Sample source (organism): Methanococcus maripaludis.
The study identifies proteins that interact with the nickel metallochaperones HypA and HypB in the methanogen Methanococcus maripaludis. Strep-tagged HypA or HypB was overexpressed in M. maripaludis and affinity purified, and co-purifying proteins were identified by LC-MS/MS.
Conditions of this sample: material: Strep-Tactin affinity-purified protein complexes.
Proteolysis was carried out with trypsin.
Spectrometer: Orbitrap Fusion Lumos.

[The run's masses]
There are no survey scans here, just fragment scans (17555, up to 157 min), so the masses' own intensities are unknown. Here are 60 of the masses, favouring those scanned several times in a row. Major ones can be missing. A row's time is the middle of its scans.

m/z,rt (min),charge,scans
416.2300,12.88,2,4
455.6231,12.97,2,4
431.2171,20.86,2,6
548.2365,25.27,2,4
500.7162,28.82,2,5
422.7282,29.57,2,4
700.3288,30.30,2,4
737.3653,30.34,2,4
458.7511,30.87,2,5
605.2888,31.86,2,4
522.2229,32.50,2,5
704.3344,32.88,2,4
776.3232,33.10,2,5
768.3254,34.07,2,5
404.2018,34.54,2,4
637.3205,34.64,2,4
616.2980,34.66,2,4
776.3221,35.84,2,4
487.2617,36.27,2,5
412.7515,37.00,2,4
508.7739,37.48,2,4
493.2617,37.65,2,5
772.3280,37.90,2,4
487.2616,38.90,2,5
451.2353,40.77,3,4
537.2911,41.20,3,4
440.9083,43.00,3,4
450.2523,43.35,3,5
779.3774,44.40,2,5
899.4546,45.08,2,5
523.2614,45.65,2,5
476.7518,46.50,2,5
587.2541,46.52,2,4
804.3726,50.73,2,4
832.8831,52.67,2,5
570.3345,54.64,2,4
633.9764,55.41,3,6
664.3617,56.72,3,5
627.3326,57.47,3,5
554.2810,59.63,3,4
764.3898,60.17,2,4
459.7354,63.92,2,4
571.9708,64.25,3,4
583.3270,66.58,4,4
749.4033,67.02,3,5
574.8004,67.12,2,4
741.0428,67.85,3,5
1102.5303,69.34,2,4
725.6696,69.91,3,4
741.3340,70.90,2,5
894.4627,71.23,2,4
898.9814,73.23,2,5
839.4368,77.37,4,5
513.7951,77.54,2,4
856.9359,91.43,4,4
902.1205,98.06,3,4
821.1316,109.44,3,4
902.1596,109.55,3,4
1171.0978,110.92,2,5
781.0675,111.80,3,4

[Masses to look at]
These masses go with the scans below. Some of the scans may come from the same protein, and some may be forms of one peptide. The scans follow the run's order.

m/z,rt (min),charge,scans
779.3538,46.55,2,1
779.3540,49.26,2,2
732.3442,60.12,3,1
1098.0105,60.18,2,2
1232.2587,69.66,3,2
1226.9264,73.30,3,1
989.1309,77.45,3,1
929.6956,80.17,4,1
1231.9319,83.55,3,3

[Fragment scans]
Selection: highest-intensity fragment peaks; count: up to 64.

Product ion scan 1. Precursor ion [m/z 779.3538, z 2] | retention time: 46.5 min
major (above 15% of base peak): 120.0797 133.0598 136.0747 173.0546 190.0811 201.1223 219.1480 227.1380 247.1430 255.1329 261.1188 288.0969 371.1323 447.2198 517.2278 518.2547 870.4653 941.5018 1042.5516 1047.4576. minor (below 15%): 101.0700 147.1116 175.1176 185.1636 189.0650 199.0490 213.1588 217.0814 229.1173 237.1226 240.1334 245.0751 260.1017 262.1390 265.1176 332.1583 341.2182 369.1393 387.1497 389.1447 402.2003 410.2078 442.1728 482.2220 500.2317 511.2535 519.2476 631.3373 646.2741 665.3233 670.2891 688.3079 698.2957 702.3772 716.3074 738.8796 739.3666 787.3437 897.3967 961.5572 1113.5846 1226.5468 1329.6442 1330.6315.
Assigned peaks: y1 133.0598, y2 190.0811, y3 261.1188, y4 332.1583, y11 1047.4576, b2 247.1430, b3 410.2078, b4 511.2535, b8 897.3967, b11 1226.5468, y2-17 173.0546, a2 219.1480, internal PSDS 387.1497, internal PSDSL 500.2317, F immonium 120.0797, Y immonium 136.0747
Assignment: FVYTPSDSLSEAAGN
ID confidence: confident
Protein: Methanogen extracellular protein (TIGR04279 family) (MMP0369, Q6M0A2)

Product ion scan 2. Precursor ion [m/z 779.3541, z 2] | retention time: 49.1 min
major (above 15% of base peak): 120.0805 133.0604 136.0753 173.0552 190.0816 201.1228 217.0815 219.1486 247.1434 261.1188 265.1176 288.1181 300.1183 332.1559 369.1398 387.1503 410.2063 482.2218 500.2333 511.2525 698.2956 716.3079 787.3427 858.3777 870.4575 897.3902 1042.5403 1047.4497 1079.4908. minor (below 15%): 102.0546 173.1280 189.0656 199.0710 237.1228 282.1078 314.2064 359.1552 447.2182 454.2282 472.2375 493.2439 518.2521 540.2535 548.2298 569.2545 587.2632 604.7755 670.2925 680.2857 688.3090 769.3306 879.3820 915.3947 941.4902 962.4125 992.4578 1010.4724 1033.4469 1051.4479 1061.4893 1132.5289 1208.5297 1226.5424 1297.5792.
The same precursor as scan 1, but 3 min later. The peaks in common include scan 1's b4, b8, b11, y1, y2, y3, y4 and y11.
Assigned peaks: y1 133.0604, y2 190.0816, y3 261.1188, y4 332.1559, y6 548.2298, y11 1047.4497, b2 247.1434, b3 410.2063, b4 511.2525, b8 897.3902, b9 1010.4724, b11 1226.5424, b12 1297.5792, y2-17 173.0552, b4-18 493.2439, b8-18 879.3820, b10-18 1079.4908, a2 219.1486, internal SL-28 173.1280, internal SE-18 199.0710, internal SL 201.1228, internal SE 217.0815, internal YT-28 237.1228, internal YT 265.1176, internal PSD-18 282.1078, internal SEA 288.1181, internal PSD 300.1183, internal SEAA 359.1552, internal PSDS 387.1503, internal PSDSL 500.2333, internal PSDSLS 587.2632, E immonium 102.0546, F immonium 120.0805, Y immonium 136.0753
Assignment: FVYTPSDSLSEAAGN
ID confidence: confident
Protein: Methanogen extracellular protein (TIGR04279 family) (MMP0369, Q6M0A2)

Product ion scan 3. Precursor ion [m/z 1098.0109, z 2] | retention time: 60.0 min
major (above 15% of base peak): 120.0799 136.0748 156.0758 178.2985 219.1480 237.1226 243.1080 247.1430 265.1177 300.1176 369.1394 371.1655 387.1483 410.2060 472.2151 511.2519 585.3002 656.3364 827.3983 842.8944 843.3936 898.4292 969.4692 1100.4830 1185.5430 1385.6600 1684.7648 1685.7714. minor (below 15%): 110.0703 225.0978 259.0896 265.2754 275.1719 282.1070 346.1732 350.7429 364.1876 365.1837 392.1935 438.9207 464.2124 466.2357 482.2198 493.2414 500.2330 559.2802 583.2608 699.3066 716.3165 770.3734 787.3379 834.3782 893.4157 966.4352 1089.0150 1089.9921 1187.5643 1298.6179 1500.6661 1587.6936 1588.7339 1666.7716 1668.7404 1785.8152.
Compared with scan 2, this peptide measures about 637.31 Da heavier. The peaks in common include that scan's b2, b3 and b4. Shifted by that mass: that scan's y1 to 770.3734 (y8 here), y2 to 827.3983 (y9 here), y3 to 898.4292 (y10 here), y4 to 969.4692 (y11 here), y6 to 1185.5430 (y13 here).
Assigned peaks: y1 156.0758, y2 243.1080, y4 371.1655, y5 472.2151, y6 585.3002, y7 656.3364, y8 770.3734, y9 827.3983, y10 898.4292, y11 969.4692, y13 1185.5430, y14 1298.6179, y15 1385.6600, y16 1500.6661, y17 1587.6936, y18 1684.7648, y18^2+ 842.8944, y19 1785.8152, y19^2+ 893.4157, b2 247.1430, b3 410.2060, b4 511.2519, y2-18 225.0978, y18-18 1666.7716, y18-17^2+ 834.3782, y20-17^2+ 966.4352, b3-18 392.1935, b4-18 493.2414, a2 219.1480, prec-18^2+ 1089.0150, internal YT-28 237.1226, internal YT 265.1177, internal PSD-18 282.1070, internal PSD 300.1176, internal VYT-18 346.1732, internal VYT 364.1876, internal PSDS 387.1483, internal PSDSL 500.2330, H immonium 110.0703, F immonium 120.0799, Y immonium 136.0748, y18^2+ M+1 843.3936, y18 M+1 1685.7714
Assignment: FVYTPSDSLSEAAGNAITGASH
ID confidence: confident
Protein: Methanogen extracellular protein (TIGR04279 family) (MMP0369, Q6M0A2)

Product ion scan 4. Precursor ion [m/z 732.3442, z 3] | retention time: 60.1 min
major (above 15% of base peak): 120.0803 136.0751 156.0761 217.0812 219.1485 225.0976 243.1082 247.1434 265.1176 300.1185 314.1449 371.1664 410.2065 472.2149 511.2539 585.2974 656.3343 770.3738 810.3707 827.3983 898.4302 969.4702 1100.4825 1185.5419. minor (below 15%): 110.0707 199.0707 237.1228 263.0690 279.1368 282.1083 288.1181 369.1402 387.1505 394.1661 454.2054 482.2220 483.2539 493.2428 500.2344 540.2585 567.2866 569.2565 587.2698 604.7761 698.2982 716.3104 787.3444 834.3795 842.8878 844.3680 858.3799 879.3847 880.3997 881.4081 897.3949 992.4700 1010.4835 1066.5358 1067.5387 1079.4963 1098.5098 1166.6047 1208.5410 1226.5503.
Same neutral mass as scan 3, at another charge and at about the same time. Shared peaks include scan 3's y6, y7, y8, y9, y10, y11, y13 and y18^2+.
Assigned peaks: y1 156.0761, y2 243.1082, y3 314.1449, y4 371.1664, y5 472.2149, y6 585.2974, y7 656.3343, y8 770.3738, y9 827.3983, y10 898.4302, y11 969.4702, y12 1098.5098, y13 1185.5419, y18^2+ 842.8878, b2 247.1434, b3 410.2065, b4 511.2539, b7 810.3707, b8 897.3949, b9 1010.4835, b11 1226.5503, y2-18 225.0976, y5-18 454.2054, y6-18 567.2866, y10-17 881.4081, y18-17^2+ 834.3795, b4-18 493.2428, b8-18 879.3847, b9-18 992.4700, b10-18 1079.4963, b11-18 1208.5410, a2 219.1485, internal SE-18 199.0707, internal SE 217.0812, internal YT-28 237.1228, internal YT 265.1176, internal PSD-18 282.1083, internal SEA 288.1181, internal PSD 300.1185, internal PSDS 387.1505, internal PSDSL 500.2344, internal PSDSLS 587.2698, H immonium 110.0707, F immonium 120.0803, Y immonium 136.0751
Assignment: FVYTPSDSLSEAAGNAITGASH
ID confidence: confident
Protein: Methanogen extracellular protein (TIGR04279 family) (MMP0369, Q6M0A2)

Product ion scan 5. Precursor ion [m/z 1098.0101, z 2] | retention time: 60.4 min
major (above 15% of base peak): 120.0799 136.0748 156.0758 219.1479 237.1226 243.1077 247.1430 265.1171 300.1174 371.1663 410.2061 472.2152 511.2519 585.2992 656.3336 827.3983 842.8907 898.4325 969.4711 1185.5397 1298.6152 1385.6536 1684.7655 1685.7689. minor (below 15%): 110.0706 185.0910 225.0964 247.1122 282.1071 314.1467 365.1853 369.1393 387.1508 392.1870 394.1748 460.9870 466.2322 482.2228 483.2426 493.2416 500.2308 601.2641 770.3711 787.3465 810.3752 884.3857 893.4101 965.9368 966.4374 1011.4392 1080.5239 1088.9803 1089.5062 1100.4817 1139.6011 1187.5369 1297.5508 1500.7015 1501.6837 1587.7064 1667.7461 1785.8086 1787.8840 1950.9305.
Same precursor as scan 3 and at about the same time. Recurring here: that scan's y13, y14, y15, y17, y18, y18^2+, y19 and y19^2+.
Assigned peaks: y1 156.0758, y2 243.1077, y3 314.1467, y4 371.1663, y5 472.2152, y6 585.2992, y7 656.3336, y8 770.3711, y9 827.3983, y10 898.4325, y11 969.4711, y13 1185.5397, y14 1298.6152, y15 1385.6536, y16 1500.7015, y17 1587.7064, y18 1684.7655, y18^2+ 842.8907, y19 1785.8086, y19^2+ 893.4101, b2 247.1430, b3 410.2061, b4 511.2519, b7 810.3752, y2-18 225.0964, y18-17 1667.7461, y20-18^2+ 965.9368, y20-17^2+ 966.4374, b4-18 493.2416, a2 219.1479, prec-17^2+ 1089.5062, internal PS 185.0910, internal YT-28 237.1226, internal YT 265.1171, internal PSD-18 282.1071, internal PSD 300.1174, internal PSDS 387.1508, internal PSDSL 500.2308, H immonium 110.0706, F immonium 120.0799, Y immonium 136.0748, y18 M+1 1685.7689
Assignment: FVYTPSDSLSEAAGNAITGASH
ID confidence: confident
Protein: Methanogen extracellular protein (TIGR04279 family) (MMP0369, Q6M0A2)

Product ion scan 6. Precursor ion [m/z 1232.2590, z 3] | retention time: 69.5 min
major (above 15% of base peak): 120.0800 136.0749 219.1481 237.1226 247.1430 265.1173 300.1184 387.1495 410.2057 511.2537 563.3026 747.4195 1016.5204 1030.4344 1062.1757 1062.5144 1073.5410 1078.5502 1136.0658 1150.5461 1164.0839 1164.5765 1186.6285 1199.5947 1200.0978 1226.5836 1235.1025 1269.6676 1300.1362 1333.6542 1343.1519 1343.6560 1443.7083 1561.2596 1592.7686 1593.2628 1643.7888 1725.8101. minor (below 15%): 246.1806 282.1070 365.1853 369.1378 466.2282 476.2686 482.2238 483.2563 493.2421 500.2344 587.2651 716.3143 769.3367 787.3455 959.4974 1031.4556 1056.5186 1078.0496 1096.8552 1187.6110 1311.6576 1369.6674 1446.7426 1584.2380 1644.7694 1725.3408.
Against scan 4, the neutral mass is about 1499.74 Da heavier. The peaks in common include that scan's b2, b3 and b4. Shifted by that mass, divided by the ion's charge: scan 4's y18^2+ to 1592.7686 (y33^2+ here).
Assigned peaks: y2 246.1806, y4 476.2686, y5 563.3026, y7 747.4195, y9 959.4974, y10 1016.5204, y11 1073.5410, y12 1186.6285, y13 1333.6542, y14 1446.7426, y22^2+ 1078.0496, y24^2+ 1164.0839, y25^2+ 1199.5947, y26^2+ 1235.1025, y28^2+ 1343.1519, y33^2+ 1592.7686, b2 247.1430, b3 410.2057, b4 511.2537, y11-17 1056.5186, y13-64 1269.6676, y33-17^2+ 1584.2380, b4-18 493.2421, a2 219.1481, a4 483.2563, prec-17^3+ 1226.5836, internal YT-28 237.1226, internal YT 265.1173, internal PSD-18 282.1070, internal PSD 300.1184, internal PSDS 387.1495, internal PSDSL 500.2344, internal PSDSLS 587.2651, F immonium 120.0800, Y immonium 136.0749, y22^2+ M+1 1078.5502, y24^2+ M+1 1164.5765, y25^2+ M+1 1200.0978, y28^2+ M+1 1343.6560, y33^2+ M+1 1593.2628
Assignment: FVYTPSDSLSEAAGN[Deamidated]AITGASHAIM[Oxidation]IGGPDAISETVK
ID confidence: fairly confident
Protein: Methanogen extracellular protein (TIGR04279 family) (MMP0369, Q6M0A2)

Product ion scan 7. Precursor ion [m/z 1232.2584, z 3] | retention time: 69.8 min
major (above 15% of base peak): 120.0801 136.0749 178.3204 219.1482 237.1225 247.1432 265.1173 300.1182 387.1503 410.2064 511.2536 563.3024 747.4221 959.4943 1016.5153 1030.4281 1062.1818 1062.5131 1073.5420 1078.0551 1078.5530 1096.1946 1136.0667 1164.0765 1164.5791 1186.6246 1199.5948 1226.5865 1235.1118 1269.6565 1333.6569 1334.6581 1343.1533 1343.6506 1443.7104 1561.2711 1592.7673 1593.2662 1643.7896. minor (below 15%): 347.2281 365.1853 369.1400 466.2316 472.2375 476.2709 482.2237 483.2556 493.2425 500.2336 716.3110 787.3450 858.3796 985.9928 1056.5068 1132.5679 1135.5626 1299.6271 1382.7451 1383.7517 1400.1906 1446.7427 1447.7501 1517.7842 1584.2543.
Same precursor as scan 6 and at about the same time. Shared peaks include scan 6's y13, y14, y22^2+, y24^2+, y25^2+, y26^2+, y28^2+ and y33^2+.
Assigned peaks: y3 347.2281, y4 476.2709, y5 563.3024, y7 747.4221, y9 959.4943, y10 1016.5153, y11 1073.5420, y12 1186.6246, y13 1333.6569, y14 1446.7427, y15 1517.7842, y20^2+ 985.9928, y22^2+ 1078.0551, y23^2+ 1135.5626, y24^2+ 1164.0765, y25^2+ 1199.5948, y26^2+ 1235.1118, y27^2+ 1299.6271, y28^2+ 1343.1533, y33^2+ 1592.7673, b2 247.1432, b3 410.2064, b4 511.2536, y11-17 1056.5068, y13-64 1269.6565, y14-64 1382.7451, y33-17^2+ 1584.2543, b4-18 493.2425, a2 219.1482, a4 483.2556, prec-17^3+ 1226.5865, internal YT-28 237.1225, internal YT 265.1173, internal PSD 300.1182, internal PSDS 387.1503, internal PSDSL 500.2336, F immonium 120.0801, Y immonium 136.0749, y22^2+ M+1 1078.5530, y23^2+ M+1 1136.0667, y24^2+ M+1 1164.5791, y13 M+1 1334.6581, y28^2+ M+1 1343.6506, y14-64 M+1 1383.7517, y14 M+1 1447.7501, y33^2+ M+1 1593.2662
Assignment: FVYTPSDSLSEAAGN[Deamidated]AITGASHAIM[Oxidation]IGGPDAISETVK
ID confidence: fairly confident
Protein: Methanogen extracellular protein (TIGR04279 family) (MMP0369, Q6M0A2)

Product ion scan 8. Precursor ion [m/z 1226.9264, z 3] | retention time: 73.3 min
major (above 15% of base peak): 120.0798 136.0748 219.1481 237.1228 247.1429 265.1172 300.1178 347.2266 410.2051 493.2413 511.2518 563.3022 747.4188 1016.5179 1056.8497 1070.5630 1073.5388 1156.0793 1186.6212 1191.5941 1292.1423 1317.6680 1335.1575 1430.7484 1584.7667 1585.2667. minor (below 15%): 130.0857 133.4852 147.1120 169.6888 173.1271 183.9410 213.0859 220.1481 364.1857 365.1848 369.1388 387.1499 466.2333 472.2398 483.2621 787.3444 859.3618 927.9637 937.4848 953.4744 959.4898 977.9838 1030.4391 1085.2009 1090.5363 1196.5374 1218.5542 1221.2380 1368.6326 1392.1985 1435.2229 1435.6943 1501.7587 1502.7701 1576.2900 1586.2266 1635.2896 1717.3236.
Assigned peaks: y1 147.1120, y3 347.2266, y5 563.3022, y7 747.4188, y9 959.4898, y10 1016.5179, y11 1073.5388, y12 1186.6212, y13 1317.6680, y14 1430.7484, y20^2+ 977.9838, y24^2+ 1156.0793, y25^2+ 1191.5941, y28^2+ 1335.1575, y30^2+ 1435.2229, y33^2+ 1584.7667, y34^2+ 1635.2896, b2 247.1429, b3 410.2051, b4 511.2518, b13 1368.6326, b35^2+ 1717.3236, y1-17 130.0857, b4-18 493.2413, a2 219.1481, prec-17^3+ 1221.2380, internal PD 213.0859, internal YT-28 237.1228, internal YT 265.1172, internal PSD 300.1178, internal VYT 364.1857, internal PSDS 387.1499, F immonium 120.0798, Y immonium 136.0748, y33^2+ M+1 1585.2667
Assignment: FVYTPSDSLSEAAGN[Deamidated]AITGASHAIMIGGPDAISETVK
ID confidence: doubtful
Protein: Methanogen extracellular protein (TIGR04279 family) (MMP0369, Q6M0A2), if the peptide is right

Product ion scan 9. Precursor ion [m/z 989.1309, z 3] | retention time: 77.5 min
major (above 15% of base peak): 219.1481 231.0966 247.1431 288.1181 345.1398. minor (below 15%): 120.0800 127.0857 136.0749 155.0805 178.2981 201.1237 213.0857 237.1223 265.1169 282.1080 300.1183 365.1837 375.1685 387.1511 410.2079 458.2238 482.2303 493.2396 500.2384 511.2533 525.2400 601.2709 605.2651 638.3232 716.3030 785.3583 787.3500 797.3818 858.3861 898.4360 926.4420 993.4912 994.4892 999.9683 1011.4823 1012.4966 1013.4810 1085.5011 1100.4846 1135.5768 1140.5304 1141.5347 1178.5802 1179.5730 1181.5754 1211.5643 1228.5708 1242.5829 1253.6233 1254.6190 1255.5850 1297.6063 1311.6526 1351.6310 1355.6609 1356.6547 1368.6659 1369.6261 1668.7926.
Against scan 7, the neutral mass is about 729.38 Da lighter. Recurring here: scan 7's b2, b3 and b4.
Assigned peaks: y2 231.0966, y3 288.1181, y4 345.1398, y5 458.2238, y6 605.2651, y9 926.4420, y10 1013.4810, y12 1141.5347, y13 1242.5829, y14 1355.6609, y18 1668.7926, b2 247.1431, b3 410.2079, b4 511.2533, b12 1297.6063, y2-18 213.0857, y13-64 1178.5802, y28-17^2+ 1351.6310, b4-18 493.2396, a2 219.1481, internal GP-28 127.0857, internal GP 155.0805, internal SL 201.1237, internal YT-28 237.1223, internal YT 265.1169, internal PSD-18 282.1080, internal PSD 300.1183, internal M[Oxidation]IGG 375.1685, internal PSDS 387.1511, internal PSDSL 500.2384, F immonium 120.0800, Y immonium 136.0749, y14 M+1 1356.6547
Assignment: FVYTPSDSLSEAAGNAITGASHAIM[Oxidation]IGGPD
ID confidence: fairly confident
Protein: Methanogen extracellular protein (TIGR04279 family) (MMP0369, Q6M0A2)

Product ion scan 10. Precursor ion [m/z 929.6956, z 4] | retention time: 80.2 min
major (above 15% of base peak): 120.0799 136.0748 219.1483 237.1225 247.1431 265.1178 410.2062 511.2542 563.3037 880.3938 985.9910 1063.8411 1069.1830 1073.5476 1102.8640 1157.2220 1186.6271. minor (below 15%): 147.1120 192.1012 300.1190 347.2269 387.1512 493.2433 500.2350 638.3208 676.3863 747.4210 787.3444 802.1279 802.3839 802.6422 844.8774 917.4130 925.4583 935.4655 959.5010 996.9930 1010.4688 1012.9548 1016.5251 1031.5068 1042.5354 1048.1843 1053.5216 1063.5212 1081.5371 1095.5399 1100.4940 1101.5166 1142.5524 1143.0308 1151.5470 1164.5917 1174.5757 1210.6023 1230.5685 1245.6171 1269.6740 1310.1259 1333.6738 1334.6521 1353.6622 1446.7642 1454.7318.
Assigned peaks: none made
Assignment: not identified

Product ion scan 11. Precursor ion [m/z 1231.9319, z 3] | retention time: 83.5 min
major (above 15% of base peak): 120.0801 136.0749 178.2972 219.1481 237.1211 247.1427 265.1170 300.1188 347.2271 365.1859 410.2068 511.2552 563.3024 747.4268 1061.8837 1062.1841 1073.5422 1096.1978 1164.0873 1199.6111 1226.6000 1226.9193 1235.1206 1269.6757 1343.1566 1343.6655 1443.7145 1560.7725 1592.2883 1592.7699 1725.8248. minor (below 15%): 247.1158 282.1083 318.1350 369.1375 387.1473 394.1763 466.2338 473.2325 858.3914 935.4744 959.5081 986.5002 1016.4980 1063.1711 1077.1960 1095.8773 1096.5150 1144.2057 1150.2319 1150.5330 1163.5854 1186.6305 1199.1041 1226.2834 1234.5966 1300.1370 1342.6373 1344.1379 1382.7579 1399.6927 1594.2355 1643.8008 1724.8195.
Relative to scan 7, this peptide measures about 0.98 Da lighter. The peaks in common include that scan's b3, b4, y3, y5, y7, y9, y11 and y12. Shifted by that mass, divided by the ion's charge: scan 7's y24^2+ to 1163.5854, y25^2+ to 1199.1041, y28^2+ to 1342.6373, y33^2+ to 1592.2883.
Assigned peaks: y3 347.2271, y5 563.3024, y7 747.4268, y9 959.5081, y11 1073.5422, y12 1186.6305, y19^2+ 935.4744, y24^2+ 1163.5854, y25^2+ 1199.1041, y28^2+ 1342.6373, y33^2+ 1592.2883, b2 247.1427, b3 410.2068, b4 511.2552, b35^2+ 1724.8195, y14-64 1382.7579, a2 219.1481, prec-17^3+ 1226.2834, internal PSD-18 282.1083, internal PSD 300.1188, internal PSDS 387.1473, F immonium 120.0801, Y immonium 136.0749, y24^2+ M+1 1164.0873, y25^2+ M+1 1199.6111
Assignment: FVYTPSDSLSEAAGNAITGASHAIM[Oxidation]IGGPDAISETVK
ID confidence: fairly confident
Protein: Methanogen extracellular protein (TIGR04279 family) (MMP0369, Q6M0A2)

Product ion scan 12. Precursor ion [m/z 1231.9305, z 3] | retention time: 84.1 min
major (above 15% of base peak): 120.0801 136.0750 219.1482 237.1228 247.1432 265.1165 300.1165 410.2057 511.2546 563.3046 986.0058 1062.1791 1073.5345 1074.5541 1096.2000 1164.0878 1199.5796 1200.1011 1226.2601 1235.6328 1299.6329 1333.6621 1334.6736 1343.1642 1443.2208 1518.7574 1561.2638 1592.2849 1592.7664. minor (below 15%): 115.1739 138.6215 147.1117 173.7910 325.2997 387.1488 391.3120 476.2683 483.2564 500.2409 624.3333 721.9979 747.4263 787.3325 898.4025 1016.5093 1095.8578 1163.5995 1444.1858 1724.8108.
The same precursor as scan 11. Recurring here: that scan's b3, b4, b35^2+, y5, y7, y11, y24^2+ and y33^2+.
Assigned peaks: y1 147.1117, y4 476.2683, y5 563.3046, y7 747.4263, y10 1016.5093, y11 1073.5345, y13 1333.6621, y20^2+ 986.0058, y24^2+ 1163.5995, y33^2+ 1592.2849, b2 247.1432, b3 410.2057, b4 511.2546, b35^2+ 1724.8108, a2 219.1482, a4 483.2564, prec-17^3+ 1226.2601, internal YT-28 237.1228, internal YT 265.1165, internal PSD 300.1165, internal PSDS 387.1488, F immonium 120.0801, Y immonium 136.0750, y13 M+1 1334.6736
Assignment: FVYTPSDSLSEAAGNAITGASHAIM[Oxidation]IGGPDAISETVK
ID confidence: fairly confident
Protein: Methanogen extracellular protein (TIGR04279 family) (MMP0369, Q6M0A2)

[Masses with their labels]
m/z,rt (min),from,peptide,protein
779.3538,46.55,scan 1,FVYTPSDSLSEAAGN,Methanogen extracellular protein (TIGR04279 family) (Q6M0A2)
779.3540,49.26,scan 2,FVYTPSDSLSEAAGN,Methanogen extracellular protein (TIGR04279 family) (Q6M0A2)
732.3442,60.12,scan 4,FVYTPSDSLSEAAGNAITGASH,Methanogen extracellular protein (TIGR04279 family) (Q6M0A2)
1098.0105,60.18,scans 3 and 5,FVYTPSDSLSEAAGNAITGASH,Methanogen extracellular protein (TIGR04279 family) (Q6M0A2)
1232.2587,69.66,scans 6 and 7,FVYTPSDSLSEAAGN[Deamidated]AITGASHAIM[Oxidation]IGGPDAISETVK,Methanogen extracellular protein (TIGR04279 family) (Q6M0A2)
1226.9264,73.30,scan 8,FVYTPSDSLSEAAGN[Deamidated]AITGASHAIMIGGPDAISETVK (only a guess),"Methanogen extracellular protein (TIGR04279 family) (Q6M0A2), if the peptide is right"
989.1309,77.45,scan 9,FVYTPSDSLSEAAGNAITGASHAIM[Oxidation]IGGPD,Methanogen extracellular protein (TIGR04279 family) (Q6M0A2)
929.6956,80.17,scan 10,no label,-
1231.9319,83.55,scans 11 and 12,FVYTPSDSLSEAAGNAITGASHAIM[Oxidation]IGGPDAISETVK,Methanogen extracellular protein (TIGR04279 family) (Q6M0A2)

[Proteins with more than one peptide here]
- Scans 1, 2, 3, 4, 5, 6, 7, 9, 11 and 12: 4 peptides of Methanogen extracellular protein (TIGR04279 family) (MMP0369, Q6M0A2). These scans cover residues 51-87 of its 654 residues. Scan 8 may belong here too.